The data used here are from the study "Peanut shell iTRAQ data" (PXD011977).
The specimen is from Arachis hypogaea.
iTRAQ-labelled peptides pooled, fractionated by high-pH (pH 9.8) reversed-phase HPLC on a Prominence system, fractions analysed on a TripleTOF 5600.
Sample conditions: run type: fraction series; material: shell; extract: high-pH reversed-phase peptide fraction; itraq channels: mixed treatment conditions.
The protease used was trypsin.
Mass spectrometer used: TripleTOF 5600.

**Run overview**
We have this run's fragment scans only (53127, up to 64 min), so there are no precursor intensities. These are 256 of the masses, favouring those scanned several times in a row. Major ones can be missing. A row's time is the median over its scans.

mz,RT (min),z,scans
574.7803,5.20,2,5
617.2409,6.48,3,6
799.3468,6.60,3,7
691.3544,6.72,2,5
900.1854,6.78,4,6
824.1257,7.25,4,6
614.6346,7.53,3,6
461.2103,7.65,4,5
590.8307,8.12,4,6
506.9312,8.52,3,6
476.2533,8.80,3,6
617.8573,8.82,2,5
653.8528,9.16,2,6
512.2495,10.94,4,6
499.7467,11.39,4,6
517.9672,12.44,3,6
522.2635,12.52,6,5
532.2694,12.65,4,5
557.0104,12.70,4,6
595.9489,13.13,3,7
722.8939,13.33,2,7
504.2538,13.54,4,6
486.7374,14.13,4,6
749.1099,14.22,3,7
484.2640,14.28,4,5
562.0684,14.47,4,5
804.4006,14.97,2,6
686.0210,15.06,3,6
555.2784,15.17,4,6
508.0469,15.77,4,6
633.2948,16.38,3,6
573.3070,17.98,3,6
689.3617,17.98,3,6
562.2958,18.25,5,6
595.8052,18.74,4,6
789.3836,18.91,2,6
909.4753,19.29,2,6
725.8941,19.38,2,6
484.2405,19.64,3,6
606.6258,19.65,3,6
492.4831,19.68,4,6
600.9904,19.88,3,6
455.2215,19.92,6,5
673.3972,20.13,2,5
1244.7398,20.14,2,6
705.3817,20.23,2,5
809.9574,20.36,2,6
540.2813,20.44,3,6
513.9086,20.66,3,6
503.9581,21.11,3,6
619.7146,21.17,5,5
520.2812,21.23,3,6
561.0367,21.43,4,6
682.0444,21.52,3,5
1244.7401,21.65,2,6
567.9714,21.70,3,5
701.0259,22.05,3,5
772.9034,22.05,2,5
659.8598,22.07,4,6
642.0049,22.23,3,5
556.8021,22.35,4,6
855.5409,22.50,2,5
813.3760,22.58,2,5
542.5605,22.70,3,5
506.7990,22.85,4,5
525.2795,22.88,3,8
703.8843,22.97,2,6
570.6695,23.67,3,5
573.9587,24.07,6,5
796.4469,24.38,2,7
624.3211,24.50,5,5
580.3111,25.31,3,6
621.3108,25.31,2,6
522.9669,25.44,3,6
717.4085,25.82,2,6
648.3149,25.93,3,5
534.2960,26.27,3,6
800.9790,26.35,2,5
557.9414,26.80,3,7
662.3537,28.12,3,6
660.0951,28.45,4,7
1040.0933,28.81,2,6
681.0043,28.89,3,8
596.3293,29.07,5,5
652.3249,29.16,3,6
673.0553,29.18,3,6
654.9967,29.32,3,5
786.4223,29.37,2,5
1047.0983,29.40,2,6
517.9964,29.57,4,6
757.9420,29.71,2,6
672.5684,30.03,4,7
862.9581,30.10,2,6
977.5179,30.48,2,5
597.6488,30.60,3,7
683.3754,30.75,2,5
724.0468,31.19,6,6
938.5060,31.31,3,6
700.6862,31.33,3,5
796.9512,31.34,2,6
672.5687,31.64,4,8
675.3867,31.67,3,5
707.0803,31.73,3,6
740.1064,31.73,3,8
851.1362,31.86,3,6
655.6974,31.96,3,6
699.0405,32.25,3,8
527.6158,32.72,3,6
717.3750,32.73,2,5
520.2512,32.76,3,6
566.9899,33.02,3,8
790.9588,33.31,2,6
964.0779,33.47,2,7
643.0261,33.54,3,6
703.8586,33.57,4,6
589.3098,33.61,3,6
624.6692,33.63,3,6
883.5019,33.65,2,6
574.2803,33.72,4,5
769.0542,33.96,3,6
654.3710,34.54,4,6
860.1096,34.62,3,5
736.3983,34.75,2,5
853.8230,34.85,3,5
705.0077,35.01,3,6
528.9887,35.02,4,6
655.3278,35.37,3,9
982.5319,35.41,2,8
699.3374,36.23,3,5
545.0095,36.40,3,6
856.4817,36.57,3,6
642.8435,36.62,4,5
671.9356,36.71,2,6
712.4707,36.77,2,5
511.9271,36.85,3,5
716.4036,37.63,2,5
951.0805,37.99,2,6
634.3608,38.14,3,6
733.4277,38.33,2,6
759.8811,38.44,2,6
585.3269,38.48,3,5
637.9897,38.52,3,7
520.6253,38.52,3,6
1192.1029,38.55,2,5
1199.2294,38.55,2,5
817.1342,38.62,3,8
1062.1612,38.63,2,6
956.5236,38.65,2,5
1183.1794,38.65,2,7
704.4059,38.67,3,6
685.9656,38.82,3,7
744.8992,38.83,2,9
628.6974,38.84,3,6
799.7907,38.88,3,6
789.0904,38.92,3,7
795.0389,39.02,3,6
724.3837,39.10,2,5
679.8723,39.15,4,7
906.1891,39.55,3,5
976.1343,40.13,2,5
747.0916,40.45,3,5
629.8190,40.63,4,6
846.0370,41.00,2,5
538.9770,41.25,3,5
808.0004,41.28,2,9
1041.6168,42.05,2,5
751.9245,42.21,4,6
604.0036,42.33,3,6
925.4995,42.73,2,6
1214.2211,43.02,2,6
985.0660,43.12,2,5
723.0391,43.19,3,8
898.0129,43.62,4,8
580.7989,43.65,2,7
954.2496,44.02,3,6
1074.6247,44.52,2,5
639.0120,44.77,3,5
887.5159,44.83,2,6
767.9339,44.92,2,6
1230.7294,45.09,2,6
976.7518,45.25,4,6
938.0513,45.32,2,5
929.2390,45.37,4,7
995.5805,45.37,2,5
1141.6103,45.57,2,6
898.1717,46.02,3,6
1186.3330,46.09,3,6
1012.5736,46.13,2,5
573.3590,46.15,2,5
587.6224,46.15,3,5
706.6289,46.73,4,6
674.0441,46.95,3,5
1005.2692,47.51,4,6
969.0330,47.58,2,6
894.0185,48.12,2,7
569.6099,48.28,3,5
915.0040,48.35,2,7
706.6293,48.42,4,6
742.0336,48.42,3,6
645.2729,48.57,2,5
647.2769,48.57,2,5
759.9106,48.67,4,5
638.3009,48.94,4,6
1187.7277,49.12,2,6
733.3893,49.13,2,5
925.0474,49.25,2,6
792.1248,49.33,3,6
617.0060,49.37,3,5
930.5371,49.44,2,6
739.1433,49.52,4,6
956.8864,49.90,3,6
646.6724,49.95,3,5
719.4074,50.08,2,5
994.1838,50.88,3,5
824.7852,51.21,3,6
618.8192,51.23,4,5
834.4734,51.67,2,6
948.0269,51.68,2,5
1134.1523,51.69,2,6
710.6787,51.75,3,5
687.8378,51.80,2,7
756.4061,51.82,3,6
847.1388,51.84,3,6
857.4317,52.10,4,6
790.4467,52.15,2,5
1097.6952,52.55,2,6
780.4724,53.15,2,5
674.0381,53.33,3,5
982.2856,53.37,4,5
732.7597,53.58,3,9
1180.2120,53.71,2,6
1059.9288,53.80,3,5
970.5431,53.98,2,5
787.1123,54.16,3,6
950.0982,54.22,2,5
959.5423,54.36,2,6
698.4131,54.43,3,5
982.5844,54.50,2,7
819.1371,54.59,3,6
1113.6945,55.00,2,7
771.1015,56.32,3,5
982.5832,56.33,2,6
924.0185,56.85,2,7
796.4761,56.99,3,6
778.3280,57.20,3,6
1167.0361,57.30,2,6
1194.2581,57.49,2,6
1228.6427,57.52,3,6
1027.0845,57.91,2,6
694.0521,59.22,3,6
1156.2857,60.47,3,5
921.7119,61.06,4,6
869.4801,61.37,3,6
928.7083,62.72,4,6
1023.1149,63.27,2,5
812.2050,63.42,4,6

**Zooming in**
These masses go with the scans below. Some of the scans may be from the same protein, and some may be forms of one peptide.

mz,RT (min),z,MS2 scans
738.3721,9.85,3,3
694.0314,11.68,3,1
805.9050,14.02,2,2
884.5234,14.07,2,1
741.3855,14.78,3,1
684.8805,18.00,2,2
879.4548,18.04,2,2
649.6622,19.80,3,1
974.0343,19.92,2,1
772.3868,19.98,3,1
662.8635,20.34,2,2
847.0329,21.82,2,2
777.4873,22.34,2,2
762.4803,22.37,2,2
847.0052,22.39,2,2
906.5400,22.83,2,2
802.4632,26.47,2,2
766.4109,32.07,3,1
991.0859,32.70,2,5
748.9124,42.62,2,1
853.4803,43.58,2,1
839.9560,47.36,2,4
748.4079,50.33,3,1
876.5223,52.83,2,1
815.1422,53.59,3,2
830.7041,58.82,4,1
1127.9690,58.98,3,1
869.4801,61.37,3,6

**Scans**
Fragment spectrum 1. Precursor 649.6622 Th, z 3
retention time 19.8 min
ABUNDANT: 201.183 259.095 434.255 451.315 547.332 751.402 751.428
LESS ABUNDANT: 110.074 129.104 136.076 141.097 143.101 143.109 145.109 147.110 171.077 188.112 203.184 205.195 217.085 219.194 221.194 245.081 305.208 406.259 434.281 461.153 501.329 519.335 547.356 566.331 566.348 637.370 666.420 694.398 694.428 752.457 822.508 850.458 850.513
Assignments:
| m/z | ion |
|---|---|
| 406.259 | a1 |
| 434.255 | b1 |
| 451.315 | y1 |
| 461.153 | internal-TDED |
| 519.335 | a2 |
| 547.332 | b2 |
| 566.348 | y2 |
| 637.370 | y3 |
| 666.420 | a3 |
| 694.398 | b3 |
| 751.428 | b4 |
| 850.513 | b5 |
Proposed sequence: (itraq8)-EIFGVTDEDADK(itraq8)
Estimated confidence: firm
Protein: Armadillo-like repeats domain-containing protein (Ahy_A08g040696, A0A445BZZ7)

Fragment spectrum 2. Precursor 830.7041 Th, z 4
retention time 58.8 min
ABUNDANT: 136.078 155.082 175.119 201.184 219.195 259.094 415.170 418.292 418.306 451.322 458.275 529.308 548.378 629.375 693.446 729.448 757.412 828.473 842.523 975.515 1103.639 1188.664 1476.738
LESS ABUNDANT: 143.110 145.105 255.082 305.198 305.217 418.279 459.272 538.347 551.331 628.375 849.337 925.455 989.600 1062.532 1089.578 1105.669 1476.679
Assignments:
| m/z | ion |
|---|---|
| 155.082 | internal-PG |
| 175.119 | y1 |
| 418.292 | b1 |
| 458.275 | y4 |
| 529.308 | y5 |
| 628.375 | y6 |
| 629.375 | y6 isotope |
| 729.448 | b4 |
| 757.412 | y7 |
| 828.473 | y8 |
| 842.523 | b5 |
| 975.515 | y9 |
| 989.600 | b6 |
| 1103.639 | b7 |
| 1476.738 | y14 |
Proposed sequence: (itraq8)-IPDVLFNPSLVQTIPGMESFAEVAPSVR with an M+2 precursor
Estimated confidence: good
Other candidates: (itraq8)-IPDVLFNPSLVQ(deam)TIPGMESFAEVAPSVR with an M+1 precursor [speculative]
Protein: Actin-related protein 4 (Ahy_B09g095325, A0A444XDK0)

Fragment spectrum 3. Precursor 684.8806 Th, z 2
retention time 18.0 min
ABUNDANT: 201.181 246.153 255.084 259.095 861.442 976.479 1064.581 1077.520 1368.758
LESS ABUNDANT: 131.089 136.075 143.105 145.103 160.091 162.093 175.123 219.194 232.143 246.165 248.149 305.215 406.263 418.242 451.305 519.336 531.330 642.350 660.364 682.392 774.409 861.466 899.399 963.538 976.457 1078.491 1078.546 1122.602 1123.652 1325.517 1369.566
Assignments:
| m/z | ion |
|---|---|
| 136.075 | imm. Y |
| 175.123 | y1 |
| 246.153 | y2 |
| 305.215 | cleaved tag |
| 406.263 | b1 |
| 519.336 | b2 |
| 963.538 | y9 |
| 1123.652 | b8 |
Proposed sequence: (itraq8)-TLYVGGLDAR
Estimated confidence: speculative
Protein: Zinc finger CCCH domain-containing protein (Ahy_B02g059375, A0A445AGQ0), if the peptide is right

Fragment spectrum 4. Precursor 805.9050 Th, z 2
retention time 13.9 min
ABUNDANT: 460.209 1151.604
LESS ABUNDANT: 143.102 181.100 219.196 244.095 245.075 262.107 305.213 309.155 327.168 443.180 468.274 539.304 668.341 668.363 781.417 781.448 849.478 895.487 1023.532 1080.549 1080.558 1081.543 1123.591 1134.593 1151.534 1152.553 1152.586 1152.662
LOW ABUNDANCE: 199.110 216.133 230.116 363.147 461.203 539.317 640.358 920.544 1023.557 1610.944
Assignments:
| m/z | ion |
|---|---|
| 181.100 | internal-PT-H2O |
| 199.110 | internal-PT |
| 230.116 | internal-TQ |
| 244.095 | y2-H2O |
| 245.075 | y2-NH3 |
| 262.107 | y2 |
| 305.213 | cleaved tag |
| 309.155 | internal-PTQ-H2O |
| 327.168 | internal-PTQ |
| 363.147 | y3 |
| 443.180 | y4-NH3 |
| 460.209 | y4 |
| 468.274 | b1 |
| 539.317 | b2 |
| 640.358 | a3 |
| 668.363 | b3 |
| 781.448 | b4 |
| 895.487 | b5 |
| 1023.532 | b6 |
| 1080.558 | b7 |
| 1134.593 | b8-NH3 |
| 1151.604 | b8 |
Proposed sequence: (itraq8)-YAELNQGAPTQD
Estimated confidence: firm
Protein: Mitochondrial import inner membrane translocase subunit (Ahy_B03g068385, A0A445A9J0)

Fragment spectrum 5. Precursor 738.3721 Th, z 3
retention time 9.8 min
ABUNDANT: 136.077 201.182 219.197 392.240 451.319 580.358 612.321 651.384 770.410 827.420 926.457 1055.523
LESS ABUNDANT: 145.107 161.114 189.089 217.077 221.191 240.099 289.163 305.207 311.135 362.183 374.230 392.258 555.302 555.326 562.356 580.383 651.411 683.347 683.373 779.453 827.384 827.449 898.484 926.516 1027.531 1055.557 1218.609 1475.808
Assignments:
| m/z | ion |
|---|---|
| 136.077 | imm. Y |
| 392.240 | b1 |
| 451.319 | y1 |
| 555.302 | b2 |
| 562.356 | y2-H2O |
| 580.358 | y2 |
| 612.321 | b3 |
| 651.411 | y3 |
| 683.373 | b4 |
| 770.410 | b5 |
| 779.453 | y4 |
| 827.420 | b6 |
| 1027.531 | a8 |
| 1055.523 | b8 |
| 1218.609 | b9 |
Proposed sequence: (itraq8)-SYGASGVEYSEQAEK(itraq8)
Estimated confidence: firm
Protein: Formate--tetrahydrofolate ligase (Ahy_B09g099514, A0A444XUW9)

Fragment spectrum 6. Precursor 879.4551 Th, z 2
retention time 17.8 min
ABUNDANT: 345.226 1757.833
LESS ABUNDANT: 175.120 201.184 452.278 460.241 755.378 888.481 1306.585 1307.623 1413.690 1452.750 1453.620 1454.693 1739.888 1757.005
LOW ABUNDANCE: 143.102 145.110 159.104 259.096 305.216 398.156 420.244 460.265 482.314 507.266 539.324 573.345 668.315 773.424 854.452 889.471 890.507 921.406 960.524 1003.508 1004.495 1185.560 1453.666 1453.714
Assignments:
| m/z | ion |
|---|---|
| 175.120 | y1 |
| 305.216 | cleaved tag |
| 345.226 | y3 |
| 452.278 | b1 |
| 573.345 | y5 |
| 755.378 | b4 |
| 773.424 | y7 |
| 1003.508 | y9 |
| 1185.560 | b8 |
| 1413.690 | b10 |
Proposed sequence: (itraq8)-FSTDTEAELN(deam)AVR
Estimated confidence: firm
Protein: Formate--tetrahydrofolate ligase (Ahy_B09g099514, A0A444XUW9)

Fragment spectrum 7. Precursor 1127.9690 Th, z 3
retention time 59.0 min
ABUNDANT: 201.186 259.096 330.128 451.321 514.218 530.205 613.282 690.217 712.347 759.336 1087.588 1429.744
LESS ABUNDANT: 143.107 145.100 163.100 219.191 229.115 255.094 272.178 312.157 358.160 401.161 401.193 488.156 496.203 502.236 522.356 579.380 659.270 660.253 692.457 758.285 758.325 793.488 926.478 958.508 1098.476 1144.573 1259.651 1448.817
Assignments: none
Proposed sequence: no confident match

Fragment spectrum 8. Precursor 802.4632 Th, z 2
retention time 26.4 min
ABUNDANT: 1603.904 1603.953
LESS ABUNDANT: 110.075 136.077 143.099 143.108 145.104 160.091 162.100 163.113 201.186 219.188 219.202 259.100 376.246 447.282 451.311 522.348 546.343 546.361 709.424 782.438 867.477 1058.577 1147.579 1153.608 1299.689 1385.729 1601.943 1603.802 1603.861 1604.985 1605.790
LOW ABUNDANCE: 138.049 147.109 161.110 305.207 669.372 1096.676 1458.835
Assignments:
| m/z | ion |
|---|---|
| 136.077 | imm. Y |
| 376.246 | b1 |
| 447.282 | b2 |
| 451.311 | y1 |
| 522.348 | y2 |
| 546.361 | b3 |
| 709.424 | b4 |
| 782.438 | y4 |
| 1058.577 | y6 |
| 1153.608 | b8 |
Proposed sequence: (itraq8)-AAVYLEMAK(itraq8)
Estimated confidence: firm
Protein: STI1 domain-containing protein (Ahy_B01g053858, A0A445ASP6)

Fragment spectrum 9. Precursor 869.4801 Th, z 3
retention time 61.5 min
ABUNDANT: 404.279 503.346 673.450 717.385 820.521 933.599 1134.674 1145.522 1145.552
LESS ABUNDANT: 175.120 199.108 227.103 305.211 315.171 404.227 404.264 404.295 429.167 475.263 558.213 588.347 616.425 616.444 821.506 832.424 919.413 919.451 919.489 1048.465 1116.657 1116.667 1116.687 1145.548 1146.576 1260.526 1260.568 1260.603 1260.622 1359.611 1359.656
Assignments:
| m/z | ion |
|---|---|
| 175.120 | y1 |
| 199.108 | internal-PE-CO |
| 227.103 | internal-PE |
| 305.211 | cleaved tag |
| 404.227 | y4 |
| 404.279 | b1 |
| 475.263 | y5 |
| 503.346 | b2 |
| 588.347 | y6 |
| 616.425 | b3 |
| 673.450 | b4 |
| 717.385 | y7 |
| 820.521 | b5 |
| 832.424 | y8 |
| 919.451 | y9 |
| 933.599 | b6 |
| 1116.667 | b8-H2O |
| 1134.674 | b8 |
| 1145.548 | y11 |
| 1260.568 | y12 |
| 1359.656 | y13 |
Proposed sequence: (itraq8)-VVLGFLNSLVDPESDELAAASR
Estimated confidence: firm
Protein: a variant or close relative of Protein disulfide-isomerase (Ahy_B08g094091, A0A444Y833)

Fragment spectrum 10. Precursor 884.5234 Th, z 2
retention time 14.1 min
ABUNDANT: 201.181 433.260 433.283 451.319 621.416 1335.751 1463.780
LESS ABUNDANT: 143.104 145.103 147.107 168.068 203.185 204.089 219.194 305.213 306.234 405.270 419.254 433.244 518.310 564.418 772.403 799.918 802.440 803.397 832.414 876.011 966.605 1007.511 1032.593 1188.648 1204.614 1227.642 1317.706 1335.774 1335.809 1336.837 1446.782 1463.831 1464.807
Assignments:
| m/z | ion |
|---|---|
| 305.213 | cleaved tag |
| 405.270 | a1 |
| 451.319 | y1 |
| 621.416 | y3 |
| 802.440 | b5 |
| 876.011 | p-NH3++ |
| 966.605 | y6 |
| 1204.614 | b9 |
| 1317.706 | b10 |
| 1335.751 | y10 |
Proposed sequence: (itraq8)-QPSQGPTFGIK(itraq8)
Estimated confidence: firm
Protein: Formate--tetrahydrofolate ligase (Ahy_B09g099514, A0A444XUW9)

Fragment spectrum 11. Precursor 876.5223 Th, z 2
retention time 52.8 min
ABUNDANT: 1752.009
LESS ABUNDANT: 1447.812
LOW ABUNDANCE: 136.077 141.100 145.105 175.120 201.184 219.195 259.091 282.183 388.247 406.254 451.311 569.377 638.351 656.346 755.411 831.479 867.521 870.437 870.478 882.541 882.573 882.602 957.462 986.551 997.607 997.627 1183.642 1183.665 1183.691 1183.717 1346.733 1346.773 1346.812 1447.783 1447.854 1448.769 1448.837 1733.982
Assignments:
| m/z | ion |
|---|---|
| 136.077 | imm. Y |
| 175.120 | y1 |
| 406.254 | b1 |
| 569.377 | y5 |
| 638.351 | b3-H2O |
| 656.346 | b3 |
| 755.411 | b4 |
| 867.521 | p-H2O++ |
| 870.437 | b5 |
| 882.573 | y8 |
| 997.607 | y9 |
| 1183.642 | b8 |
| 1183.717 | y11 |
| 1346.773 | y12 |
| 1752.009 | p |
Proposed sequence: (itraq8)-TYSVDSLLPALLR
Estimated confidence: firm
Protein: TOG domain-containing protein (Ahy_B02g059124, A0A445AG87)

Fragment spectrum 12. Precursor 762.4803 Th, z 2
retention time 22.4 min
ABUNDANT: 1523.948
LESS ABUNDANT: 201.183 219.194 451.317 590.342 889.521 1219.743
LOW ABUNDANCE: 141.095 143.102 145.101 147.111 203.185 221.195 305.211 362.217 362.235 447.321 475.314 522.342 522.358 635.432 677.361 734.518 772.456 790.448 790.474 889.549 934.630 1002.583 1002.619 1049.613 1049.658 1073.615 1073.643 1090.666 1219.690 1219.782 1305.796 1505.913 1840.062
Assignments:
| m/z | ion |
|---|---|
| 305.211 | cleaved tag |
| 362.235 | b1 |
| 447.321 | a2 |
| 451.317 | y1 |
| 475.314 | b2 |
| 522.358 | y2 |
| 590.342 | b3 |
| 635.432 | y3 |
| 734.518 | y4 |
| 772.456 | b5-H2O |
| 790.448 | b5 |
| 889.521 | b6 |
| 934.630 | y6 |
| 1002.619 | b7 |
| 1049.658 | y7 |
| 1073.643 | b8 |
| 1523.948 | p |
Proposed sequence: (itraq8)-GIDSLVIAK(itraq8)
Estimated confidence: good
Protein: a variant or close relative of Protein disulfide-isomerase (Ahy_B08g094091, A0A444Y833)

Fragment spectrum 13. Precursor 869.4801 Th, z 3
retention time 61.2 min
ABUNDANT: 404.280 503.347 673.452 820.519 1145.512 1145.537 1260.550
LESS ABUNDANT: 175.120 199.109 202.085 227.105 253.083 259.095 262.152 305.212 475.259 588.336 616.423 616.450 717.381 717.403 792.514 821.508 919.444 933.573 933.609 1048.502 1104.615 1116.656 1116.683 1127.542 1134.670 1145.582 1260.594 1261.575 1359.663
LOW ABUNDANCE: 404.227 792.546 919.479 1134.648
Same precursor as scan 9 and at about the same time. The peaks in common include that scan's y4, y5, y6, y7, y9, y11, y12 and y13.
Assignments:
| m/z | ion |
|---|---|
| 175.120 | y1 |
| 262.152 | y2 |
| 305.212 | cleaved tag |
| 404.227 | y4 |
| 404.280 | b1 |
| 475.259 | y5 |
| 503.347 | b2 |
| 588.336 | y6 |
| 616.423 | b3 |
| 673.452 | b4 |
| 717.381 | y7 |
| 820.519 | b5 |
| 919.444 | y9 |
| 933.609 | b6 |
| 1048.502 | y10 |
| 1116.683 | b8-H2O |
| 1127.542 | y11-H2O |
| 1134.670 | b8 |
| 1145.537 | y11 |
| 1260.550 | y12 |
| 1359.663 | y13 |
Proposed sequence: (itraq8)-VVLGFLNSLVDPESDELAAASR
Estimated confidence: firm
Protein: a variant or close relative of Protein disulfide-isomerase (Ahy_B08g094091, A0A444Y833)

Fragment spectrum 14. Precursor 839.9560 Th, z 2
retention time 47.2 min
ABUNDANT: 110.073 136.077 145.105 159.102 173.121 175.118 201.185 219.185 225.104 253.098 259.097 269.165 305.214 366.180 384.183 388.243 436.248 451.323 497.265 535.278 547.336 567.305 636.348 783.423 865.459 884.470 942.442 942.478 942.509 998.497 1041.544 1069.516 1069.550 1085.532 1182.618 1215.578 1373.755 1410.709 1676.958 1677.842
Assignments:
| m/z | ion |
|---|---|
| 110.073 | imm. H |
| 269.165 | y2 |
| 366.180 | y3-H2O |
| 384.183 | y3 |
| 497.265 | y4 |
| 636.348 | b3 |
| 783.423 | b4 |
| 884.470 | b5 |
| 998.497 | b6 |
| 1041.544 | a7 |
| 1069.550 | b7 |
| 1182.618 | b8 |
Proposed sequence: (itraq8)-TTEFTNAIIDHL
Estimated confidence: firm
Protein: Isopropylmalate dehydrogenase-like domain-containing protein (Ahy_A09g046379, A0A445BPM4)

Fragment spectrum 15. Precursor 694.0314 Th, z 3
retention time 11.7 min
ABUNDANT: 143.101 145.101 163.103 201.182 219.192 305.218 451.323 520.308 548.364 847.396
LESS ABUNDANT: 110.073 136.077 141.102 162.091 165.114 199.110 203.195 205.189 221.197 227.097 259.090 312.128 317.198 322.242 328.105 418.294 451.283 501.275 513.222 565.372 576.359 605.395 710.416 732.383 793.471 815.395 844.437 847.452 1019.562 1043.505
Assignments:
| m/z | ion |
|---|---|
| 451.323 | y1 |
| 501.275 | y6-H2O++ |
| 520.308 | b2 |
| 565.372 | y2 |
| 732.383 | b4 |
| 793.471 | y4 |
| 847.396 | b5 |
| 1019.562 | y6 |
Proposed sequence: (itraq8)-TNPDDLTPEEVNK(itraq8)
Estimated confidence: firm
Protein: Formate--tetrahydrofolate ligase (Ahy_B09g099514, A0A444XUW9)

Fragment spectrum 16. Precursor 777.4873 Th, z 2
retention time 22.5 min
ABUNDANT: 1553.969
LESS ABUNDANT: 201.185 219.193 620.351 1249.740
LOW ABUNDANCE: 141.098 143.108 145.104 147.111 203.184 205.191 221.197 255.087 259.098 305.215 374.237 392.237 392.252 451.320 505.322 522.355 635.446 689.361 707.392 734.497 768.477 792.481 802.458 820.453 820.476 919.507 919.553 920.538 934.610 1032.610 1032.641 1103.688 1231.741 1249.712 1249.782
Assignments:
| m/z | ion |
|---|---|
| 392.237 | b1 |
| 451.320 | y1 |
| 505.322 | b2 |
| 522.355 | y2 |
| 620.351 | b3 |
| 635.446 | y3 |
| 707.392 | b4 |
| 734.497 | y4 |
| 768.477 | p-H2O++ |
| 802.458 | b5-H2O |
| 820.476 | b5 |
| 919.553 | b6 |
| 934.610 | y6 |
| 1032.610 | b7 |
| 1553.969 | p |
Proposed sequence: (itraq8)-SIDSLVIAK(itraq8)
Estimated confidence: firm
Protein: Protein disulfide-isomerase (Ahy_B08g094091, A0A444Y833)

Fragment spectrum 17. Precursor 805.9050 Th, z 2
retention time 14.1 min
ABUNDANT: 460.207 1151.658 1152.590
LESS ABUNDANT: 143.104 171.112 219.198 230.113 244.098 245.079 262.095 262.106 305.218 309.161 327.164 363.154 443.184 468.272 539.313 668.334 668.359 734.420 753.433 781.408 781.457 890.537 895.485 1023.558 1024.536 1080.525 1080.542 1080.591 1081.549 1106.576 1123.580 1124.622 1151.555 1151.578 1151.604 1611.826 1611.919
Same precursor as scan 4 and at about the same time. Recurring here: that scan's b2, b3, b5, b7, b8, y2, y3 and y4.
Assignments:
| m/z | ion |
|---|---|
| 245.079 | y2-NH3 |
| 262.106 | y2 |
| 363.154 | y3 |
| 443.184 | y4-NH3 |
| 460.207 | y4 |
| 468.272 | b1 |
| 539.313 | b2 |
| 668.359 | b3 |
| 895.485 | b5 |
| 1023.558 | b6 |
| 1080.542 | b7 |
| 1151.604 | b8 |
Proposed sequence: (itraq8)-YAELNQGAPTQD
Estimated confidence: firm
Protein: Mitochondrial import inner membrane translocase subunit (Ahy_B03g068385, A0A445A9J0)

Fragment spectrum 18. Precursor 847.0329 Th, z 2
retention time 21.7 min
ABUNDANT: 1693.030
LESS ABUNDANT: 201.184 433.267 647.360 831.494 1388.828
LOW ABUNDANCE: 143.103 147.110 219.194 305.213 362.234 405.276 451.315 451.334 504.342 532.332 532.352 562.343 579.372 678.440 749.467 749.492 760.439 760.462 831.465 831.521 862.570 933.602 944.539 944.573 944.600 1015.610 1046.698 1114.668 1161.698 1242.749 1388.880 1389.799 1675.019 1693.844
Assignments:
| m/z | ion |
|---|---|
| 305.213 | cleaved tag |
| 362.234 | b1 |
| 405.276 | a2 |
| 433.267 | b2 |
| 451.315 | y1 |
| 504.342 | a3 |
| 532.332 | b3 |
| 562.343 | y2-NH3 |
| 579.372 | y2 |
| 647.360 | b4 |
| 678.440 | y3 |
| 749.492 | y4 |
| 760.462 | b5 |
| 831.494 | b6 |
| 862.570 | y5 |
| 933.602 | y6 |
| 944.573 | b7 |
| 1015.610 | b8 |
| 1046.698 | y7 |
| 1114.668 | b9 |
| 1161.698 | y8 |
| 1242.749 | b10 |
Proposed sequence: (itraq8)-GAVDLAIAVQK(itraq8)
Estimated confidence: firm
Protein: Formate--tetrahydrofolate ligase (Ahy_B09g099514, A0A444XUW9)

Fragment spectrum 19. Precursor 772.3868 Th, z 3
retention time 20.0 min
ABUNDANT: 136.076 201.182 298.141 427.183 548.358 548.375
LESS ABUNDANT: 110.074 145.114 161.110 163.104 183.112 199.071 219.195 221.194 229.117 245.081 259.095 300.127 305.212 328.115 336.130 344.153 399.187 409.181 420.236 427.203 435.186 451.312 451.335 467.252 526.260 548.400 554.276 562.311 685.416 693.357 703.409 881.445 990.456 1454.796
Assignments:
| m/z | ion |
|---|---|
| 305.212 | cleaved tag |
| 451.312 | y1 |
| 562.311 | b3 |
| 693.357 | b4 |
| 881.445 | b6 |
Proposed sequence: (itraq8)-AGEMTSLEAPEDESIK(itraq8)
Estimated confidence: good
Protein: Zinc finger CCCH domain-containing protein (Ahy_B02g059375, A0A445AGQ0)

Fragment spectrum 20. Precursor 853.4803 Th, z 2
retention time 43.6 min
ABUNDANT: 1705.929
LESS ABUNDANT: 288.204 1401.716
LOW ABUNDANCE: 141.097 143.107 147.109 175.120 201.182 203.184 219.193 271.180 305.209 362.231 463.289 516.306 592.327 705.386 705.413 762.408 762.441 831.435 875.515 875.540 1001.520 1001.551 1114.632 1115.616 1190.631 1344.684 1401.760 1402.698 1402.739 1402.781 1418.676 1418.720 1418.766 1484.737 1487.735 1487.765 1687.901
Assignments:
| m/z | ion |
|---|---|
| 175.120 | y1 |
| 271.180 | y2-NH3 |
| 288.204 | y2 |
| 362.231 | b1 |
| 463.289 | b2 |
| 516.306 | y4 |
| 592.327 | b3 |
| 705.413 | b4 |
| 762.441 | b5 |
| 831.435 | y6 |
| 875.515 | b6 |
| 1001.551 | y8 |
| 1114.632 | y9 |
| 1190.631 | b8 |
| 1418.766 | b10 |
Proposed sequence: (itraq8)-GTELGIWELDLR
Estimated confidence: firm
Protein: Protein SSUH2 homolog (Ahy_B04g072524, A0A444ZN52)

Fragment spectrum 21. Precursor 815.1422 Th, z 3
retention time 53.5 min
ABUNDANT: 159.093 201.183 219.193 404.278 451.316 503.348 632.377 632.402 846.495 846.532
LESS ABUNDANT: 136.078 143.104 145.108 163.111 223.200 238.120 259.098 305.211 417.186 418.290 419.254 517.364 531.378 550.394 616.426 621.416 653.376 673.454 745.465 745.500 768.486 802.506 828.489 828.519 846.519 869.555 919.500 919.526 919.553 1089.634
Assignments:
| m/z | ion |
|---|---|
| 159.093 | imm. W |
| 305.211 | cleaved tag |
| 404.278 | b1 |
| 451.316 | y1 |
| 517.364 | b2 |
| 550.394 | y2 |
| 621.416 | y3 |
| 632.402 | b3 |
| 745.465 | b4 |
| 768.486 | y4 |
| 828.519 | b5-H2O |
| 846.519 | b5 |
| 869.555 | y5 |
Proposed sequence: (itraq8)-VIDLTPSASSLWTFAVK(itraq8)
Estimated confidence: firm
Protein: a variant or close relative of Enoyl reductase (ER) domain-containing protein (Ahy_B03g067317, A0A445A6F4)

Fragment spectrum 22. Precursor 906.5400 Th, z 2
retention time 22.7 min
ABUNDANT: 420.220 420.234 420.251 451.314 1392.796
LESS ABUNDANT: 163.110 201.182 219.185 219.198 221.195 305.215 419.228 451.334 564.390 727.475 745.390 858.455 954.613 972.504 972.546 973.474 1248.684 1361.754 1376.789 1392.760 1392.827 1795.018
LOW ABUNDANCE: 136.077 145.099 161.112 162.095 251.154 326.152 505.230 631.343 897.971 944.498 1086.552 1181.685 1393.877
Assignments:
| m/z | ion |
|---|---|
| 136.077 | imm. Y |
| 305.215 | cleaved tag |
| 420.234 | b1 |
| 451.314 | y1 |
| 631.343 | b3 |
| 727.475 | y3 |
| 745.390 | b4 |
| 858.455 | b5 |
| 954.613 | y5 |
| 972.504 | b6 |
| 1248.684 | b8 |
| 1361.754 | b9 |
| 1392.827 | y9 |
Proposed sequence: (itraq8)-DPNNLNLYLK(itraq8)
Estimated confidence: firm
Protein: STI1 domain-containing protein (Ahy_B01g053858, A0A445ASP6)

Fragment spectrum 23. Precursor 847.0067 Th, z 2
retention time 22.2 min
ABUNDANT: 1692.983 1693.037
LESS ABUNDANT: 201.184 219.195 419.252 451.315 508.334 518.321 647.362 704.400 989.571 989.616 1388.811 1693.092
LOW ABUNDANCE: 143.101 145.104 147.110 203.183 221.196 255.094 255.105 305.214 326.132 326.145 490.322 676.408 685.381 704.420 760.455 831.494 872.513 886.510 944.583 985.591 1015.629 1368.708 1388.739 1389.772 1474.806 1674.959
The same precursor as scan 18. Shared peaks include that scan's b4, b5, b6, b7, b8 and y1.
Assignments:
| m/z | ion |
|---|---|
| 305.214 | cleaved tag |
| 451.315 | y1 |
| 647.362 | b4 |
| 760.455 | b5 |
| 831.494 | b6 |
| 944.583 | b7 |
| 1015.629 | b8 |
Proposed sequence: (itraq8)-GAVDLAIAVQK(itraq8)
Estimated confidence: good
Protein: Formate--tetrahydrofolate ligase (Ahy_B09g099514, A0A444XUW9)

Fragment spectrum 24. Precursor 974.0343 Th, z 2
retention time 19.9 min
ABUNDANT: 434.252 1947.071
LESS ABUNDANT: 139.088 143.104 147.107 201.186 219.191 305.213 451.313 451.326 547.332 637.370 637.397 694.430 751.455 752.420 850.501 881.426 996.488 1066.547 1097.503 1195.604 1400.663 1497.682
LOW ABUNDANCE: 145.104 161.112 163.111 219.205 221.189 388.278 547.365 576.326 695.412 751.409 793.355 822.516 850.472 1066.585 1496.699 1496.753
The same neutral mass as scan 1, in a different charge state and at about the same time. The peaks in common include scan 1's b1, b2, b5, y1 and y3.
Assignments:
| m/z | ion |
|---|---|
| 305.213 | cleaved tag |
| 434.252 | b1 |
| 451.313 | y1 |
| 547.332 | b2 |
| 637.370 | y3 |
| 752.420 | y4 |
| 850.501 | b5 |
| 996.488 | y6 |
| 1066.585 | b7 |
| 1097.503 | y7 |
| 1195.604 | b8 |
| 1400.663 | y10 |
| 1496.699 | b11 |
| 1496.753 | y11-NH3 |
Proposed sequence: (itraq8)-EIFGVTDEDADK(itraq8)
Estimated confidence: firm
Protein: Armadillo-like repeats domain-containing protein (Ahy_A08g040696, A0A445BZZ7)

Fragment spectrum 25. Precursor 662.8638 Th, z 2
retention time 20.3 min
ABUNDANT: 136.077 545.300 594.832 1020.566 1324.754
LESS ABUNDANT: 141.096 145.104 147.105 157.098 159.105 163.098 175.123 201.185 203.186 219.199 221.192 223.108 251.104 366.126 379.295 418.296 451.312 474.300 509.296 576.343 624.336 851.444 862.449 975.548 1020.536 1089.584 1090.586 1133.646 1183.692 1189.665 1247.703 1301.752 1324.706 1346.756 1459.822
Assignments:
| m/z | ion |
|---|---|
| 474.300 | y4 |
| 509.296 | b2 |
| 851.444 | b5 |
| 1324.754 | p |
Proposed sequence: (itraq8)-GFVNEVISR
Estimated confidence: good
Protein: Tropinone reductase (Ahy_B03g063056, A0A444ZW24)

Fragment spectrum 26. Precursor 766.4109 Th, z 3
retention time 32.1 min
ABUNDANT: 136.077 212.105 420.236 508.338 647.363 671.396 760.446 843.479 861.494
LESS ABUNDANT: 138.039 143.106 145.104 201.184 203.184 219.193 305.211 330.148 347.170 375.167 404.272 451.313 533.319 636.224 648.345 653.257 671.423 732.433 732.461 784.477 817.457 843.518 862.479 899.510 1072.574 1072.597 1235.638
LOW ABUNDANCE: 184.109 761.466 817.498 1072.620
Assignments:
| m/z | ion |
|---|---|
| 136.077 | imm. Y |
| 305.211 | cleaved tag |
| 420.236 | b1 |
| 451.313 | y1 |
| 508.338 | y2 |
| 533.319 | b2 |
| 647.363 | b3 |
| 671.396 | y3 |
| 760.446 | b4 |
| 784.477 | y4 |
| 843.479 | b5-H2O |
| 861.494 | b5 |
| 899.510 | y5 |
| 1072.597 | b7 |
| 1235.638 | b8 |
Proposed sequence: (itraq8)-DLNLTPNYYDLYGK(itraq8)
Estimated confidence: firm
Protein: a variant or close relative of Formate--tetrahydrofolate ligase (Ahy_B09g099514, A0A444XUW9)

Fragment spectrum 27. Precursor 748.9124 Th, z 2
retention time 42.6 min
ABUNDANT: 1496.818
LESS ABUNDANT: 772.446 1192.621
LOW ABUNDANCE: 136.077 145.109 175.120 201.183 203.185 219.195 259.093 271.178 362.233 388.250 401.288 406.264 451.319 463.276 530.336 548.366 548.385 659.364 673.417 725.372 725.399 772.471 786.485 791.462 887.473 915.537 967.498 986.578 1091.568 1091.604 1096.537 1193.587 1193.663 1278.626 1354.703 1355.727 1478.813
Assignments:
| m/z | ion |
|---|---|
| 175.120 | y1 |
| 271.178 | y2-NH3 |
| 401.288 | y3 |
| 406.264 | b1 |
| 463.276 | b2 |
| 530.336 | y4 |
| 659.364 | y5 |
| 725.372 | b4 |
| 772.446 | y6 |
| 887.473 | y7 |
| 967.498 | b6 |
| 1091.568 | y9 |
| 1096.537 | b7 |
| 1496.818 | p |
Proposed sequence: (itraq8)-TGFDLEEILR
Estimated confidence: firm
Protein: Armadillo-like repeats domain-containing protein (Ahy_A08g040696, A0A445BZZ7)

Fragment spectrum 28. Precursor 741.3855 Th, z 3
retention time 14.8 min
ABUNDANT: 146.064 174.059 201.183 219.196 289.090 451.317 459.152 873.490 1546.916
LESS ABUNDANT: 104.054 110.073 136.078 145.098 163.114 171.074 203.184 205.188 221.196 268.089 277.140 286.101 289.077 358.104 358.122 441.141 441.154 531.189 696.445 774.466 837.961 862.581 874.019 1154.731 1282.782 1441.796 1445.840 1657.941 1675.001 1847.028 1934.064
Assignments:
| m/z | ion |
|---|---|
| 104.054 | imm. M |
| 110.073 | imm. H |
| 136.078 | imm. Y |
| 146.064 | a1 |
| 174.059 | b1 |
| 289.090 | b2 |
| 358.104 | b3-H2O |
| 451.317 | y1 |
| 459.152 | b4-H2O |
| 873.490 | y12++ |
| 1154.731 | y7 |
| 1282.782 | y8 |
| 1445.840 | y9 |
| 1546.916 | y10 |
| 1657.941 | y11-NH3 |
| 1847.028 | y13 |
| 1934.064 | y14 |
Proposed sequence: (ac)-MDSTAQTYQHRPLSIK(itraq8)
Estimated confidence: firm
Protein: WPP domain-containing protein (Ahy_B02g059146, A0A445AG80)

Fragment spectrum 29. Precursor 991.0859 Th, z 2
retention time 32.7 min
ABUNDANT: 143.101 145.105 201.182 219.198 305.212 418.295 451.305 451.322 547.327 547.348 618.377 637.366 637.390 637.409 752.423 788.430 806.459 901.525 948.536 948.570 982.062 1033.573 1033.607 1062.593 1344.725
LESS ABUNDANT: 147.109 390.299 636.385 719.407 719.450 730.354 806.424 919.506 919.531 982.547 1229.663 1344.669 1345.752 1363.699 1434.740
Assignments:
| m/z | ion |
|---|---|
| 305.212 | cleaved tag |
| 390.299 | a1 |
| 418.295 | b1 |
| 451.322 | y1 |
| 547.348 | b2 |
| 618.377 | b3 |
| 637.390 | y2 |
| 752.423 | y3 |
| 788.430 | b5-H2O |
| 806.459 | b5 |
| 901.525 | b6-H2O |
| 919.531 | b6 |
| 948.536 | y5 |
| 982.062 | p-H2O++ |
| 982.547 | p-NH3++ |
| 1033.573 | b7 |
| 1062.593 | y6 |
| 1344.725 | b10 |
| 1345.752 | y9-H2O |
Proposed sequence: (itraq8)-LEATSINPVDWK(itraq8)
Estimated confidence: firm
Protein: Enoyl reductase (ER) domain-containing protein (Ahy_B03g067317, A0A445A6F4)

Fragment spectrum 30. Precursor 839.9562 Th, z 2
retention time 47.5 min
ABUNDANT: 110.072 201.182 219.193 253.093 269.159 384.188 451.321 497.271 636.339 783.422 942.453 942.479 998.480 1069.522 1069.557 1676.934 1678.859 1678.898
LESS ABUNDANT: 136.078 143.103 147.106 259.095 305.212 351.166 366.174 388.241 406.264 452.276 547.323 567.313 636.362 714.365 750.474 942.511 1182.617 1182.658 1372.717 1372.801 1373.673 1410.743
Same precursor as scan 14 and at about the same time. Recurring here: that scan's b3, b4, b7, b8, y2, y3 and y4.
Assignments:
| m/z | ion |
|---|---|
| 110.072 | imm. H |
| 269.159 | y2 |
| 305.212 | cleaved tag |
| 366.174 | y3-H2O |
| 384.188 | y3 |
| 406.264 | b1 |
| 497.271 | y4 |
| 636.362 | b3 |
| 783.422 | b4 |
| 1069.557 | b7 |
| 1182.617 | b8 |
| 1410.743 | b10 |
| 1678.898 | p |
Proposed sequence: (itraq8)-TTEFTNAIIDHL
Estimated confidence: firm
Protein: Isopropylmalate dehydrogenase-like domain-containing protein (Ahy_A09g046379, A0A445BPM4)

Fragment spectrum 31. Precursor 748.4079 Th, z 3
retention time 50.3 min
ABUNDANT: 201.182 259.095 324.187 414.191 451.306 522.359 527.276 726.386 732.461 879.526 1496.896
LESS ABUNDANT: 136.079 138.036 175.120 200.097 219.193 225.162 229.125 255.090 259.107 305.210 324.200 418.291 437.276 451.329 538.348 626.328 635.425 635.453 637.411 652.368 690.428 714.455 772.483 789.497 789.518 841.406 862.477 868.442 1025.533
Assignments:
| m/z | ion |
|---|---|
| 136.079 | imm. Y |
| 175.120 | y1 |
| 305.210 | cleaved tag |
| 418.291 | b1 |
| 714.455 | b4-H2O |
| 726.386 | y6 |
| 732.461 | b4 |
| 841.406 | y7 |
| 862.477 | b5-NH3 |
| 879.526 | b5 |
| 1025.533 | y9 |
Proposed sequence: (itraq8)-IVNTFPNQALDFYGALR
Estimated confidence: good
Protein: Ribulose bisphosphate carboxylase/oxygenase activase, chloroplastic (Ahy_A01g004626, A0A445EWM0)

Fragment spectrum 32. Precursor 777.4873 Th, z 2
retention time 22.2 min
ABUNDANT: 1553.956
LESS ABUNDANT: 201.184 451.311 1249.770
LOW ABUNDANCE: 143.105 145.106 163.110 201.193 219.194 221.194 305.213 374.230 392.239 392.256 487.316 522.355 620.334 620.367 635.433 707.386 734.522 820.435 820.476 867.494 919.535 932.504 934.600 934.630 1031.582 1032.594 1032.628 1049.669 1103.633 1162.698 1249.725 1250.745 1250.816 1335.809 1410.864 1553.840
The same precursor as scan 16 and at about the same time. Recurring here: scan 16's b4, b5, b6, b7, y1, y2, y3 and y6.
Assignments:
| m/z | ion |
|---|---|
| 305.213 | cleaved tag |
| 392.239 | b1 |
| 451.311 | y1 |
| 487.316 | b2-H2O |
| 522.355 | y2 |
| 620.367 | b3 |
| 635.433 | y3 |
| 707.386 | b4 |
| 734.522 | y4 |
| 820.476 | b5 |
| 919.535 | b6 |
| 934.630 | y6 |
| 1032.628 | b7 |
| 1049.669 | y7 |
Proposed sequence: (itraq8)-SIDSLVIAK(itraq8)
Estimated confidence: firm
Protein: Protein disulfide-isomerase (Ahy_B08g094091, A0A444Y833)

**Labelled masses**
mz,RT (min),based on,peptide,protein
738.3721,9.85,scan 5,(itraq8)-SYGASGVEYSEQAEK(itraq8),Formate--tetrahydrofolate ligase (A0A444XUW9)
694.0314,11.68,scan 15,(itraq8)-TNPDDLTPEEVNK(itraq8),Formate--tetrahydrofolate ligase (A0A444XUW9)
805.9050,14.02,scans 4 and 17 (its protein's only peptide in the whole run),(itraq8)-YAELNQGAPTQD,Mitochondrial import inner membrane translocase subunit (A0A445A9J0) (rests on one peptide)
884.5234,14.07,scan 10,(itraq8)-QPSQGPTFGIK(itraq8),Formate--tetrahydrofolate ligase (A0A444XUW9)
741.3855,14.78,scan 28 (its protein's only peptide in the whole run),(ac)-MDSTAQTYQHRPLSIK(itraq8),WPP domain-containing protein (A0A445AG80) (rests on one peptide)
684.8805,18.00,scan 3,(itraq8)-TLYVGGLDAR (only a guess),"Zinc finger CCCH domain-containing protein (A0A445AGQ0), if the peptide is right"
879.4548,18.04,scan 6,(itraq8)-FSTDTEAELN(deam)AVR,Formate--tetrahydrofolate ligase (A0A444XUW9)
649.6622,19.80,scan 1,(itraq8)-EIFGVTDEDADK(itraq8),Armadillo-like repeats domain-containing protein (A0A445BZZ7)
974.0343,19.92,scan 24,(itraq8)-EIFGVTDEDADK(itraq8),Armadillo-like repeats domain-containing protein (A0A445BZZ7)
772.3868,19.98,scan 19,(itraq8)-AGEMTSLEAPEDESIK(itraq8),Zinc finger CCCH domain-containing protein (A0A445AGQ0)
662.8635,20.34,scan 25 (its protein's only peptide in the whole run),(itraq8)-GFVNEVISR,Tropinone reductase (A0A444ZW24) (rests on one peptide)
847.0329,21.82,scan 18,(itraq8)-GAVDLAIAVQK(itraq8),Formate--tetrahydrofolate ligase (A0A444XUW9)
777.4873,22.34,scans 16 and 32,(itraq8)-SIDSLVIAK(itraq8),Protein disulfide-isomerase (A0A444Y833)
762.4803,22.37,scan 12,(itraq8)-GIDSLVIAK(itraq8),a variant or close relative of Protein disulfide-isomerase (A0A444Y833)
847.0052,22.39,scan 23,(itraq8)-GAVDLAIAVQK(itraq8),Formate--tetrahydrofolate ligase (A0A444XUW9)
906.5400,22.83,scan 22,(itraq8)-DPNNLNLYLK(itraq8),STI1 domain-containing protein (A0A445ASP6)
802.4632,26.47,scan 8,(itraq8)-AAVYLEMAK(itraq8),STI1 domain-containing protein (A0A445ASP6)
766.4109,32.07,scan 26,(itraq8)-DLNLTPNYYDLYGK(itraq8),a variant or close relative of Formate--tetrahydrofolate ligase (A0A444XUW9)
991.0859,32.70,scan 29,(itraq8)-LEATSINPVDWK(itraq8),Enoyl reductase (ER) domain-containing protein (A0A445A6F4)
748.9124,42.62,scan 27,(itraq8)-TGFDLEEILR,Armadillo-like repeats domain-containing protein (A0A445BZZ7)
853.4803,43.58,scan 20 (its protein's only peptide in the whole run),(itraq8)-GTELGIWELDLR,Protein SSUH2 homolog (A0A444ZN52) (rests on one peptide)
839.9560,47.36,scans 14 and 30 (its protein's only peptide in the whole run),(itraq8)-TTEFTNAIIDHL,Isopropylmalate dehydrogenase-like domain-containing protein (A0A445BPM4) (rests on one peptide)
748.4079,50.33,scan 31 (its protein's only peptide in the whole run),(itraq8)-IVNTFPNQALDFYGALR,"Ribulose bisphosphate carboxylase/oxygenase activase, chloroplastic (A0A445EWM0) (rests on one peptide)"
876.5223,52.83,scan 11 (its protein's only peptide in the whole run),(itraq8)-TYSVDSLLPALLR,TOG domain-containing protein (A0A445AG87) (rests on one peptide)
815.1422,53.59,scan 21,(itraq8)-VIDLTPSASSLWTFAVK(itraq8),a variant or close relative of Enoyl reductase (ER) domain-containing protein (A0A445A6F4)
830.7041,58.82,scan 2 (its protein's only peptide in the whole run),(itraq8)-IPDVLFNPSLVQTIPGMESFAEVAPSVR with an M+2 precursor,Actin-related protein 4 (A0A444XDK0) (rests on one peptide)
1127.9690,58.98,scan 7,no label,-
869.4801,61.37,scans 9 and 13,(itraq8)-VVLGFLNSLVDPESDELAAASR,a variant or close relative of Protein disulfide-isomerase (A0A444Y833)

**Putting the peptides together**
- Scans 1, 24 and 27: 2 peptides of Armadillo-like repeats domain-containing protein (Ahy_A08g040696, A0A445BZZ7). These scans cover residues 180-189 and 286-297 of its 330 residues.
- Scans 5, 6, 10, 15, 18, 23 and 26: 6 peptides of Formate--tetrahydrofolate ligase (Ahy_B09g099514, A0A444XUW9) or of its close relatives.
- Scans 8 and 22: 2 peptides of STI1 domain-containing protein (Ahy_B01g053858, A0A445ASP6). These scans cover residues 166-175 and 298-306 of its 585 residues.
- Scans 9, 12, 13, 16 and 32: 3 peptides of Protein disulfide-isomerase (Ahy_B08g094091, A0A444Y833) or of its close relatives.
- Scans 21 and 29: 2 peptides of Enoyl reductase (ER) domain-containing protein (Ahy_B03g067317, A0A445A6F4) or of its close relatives.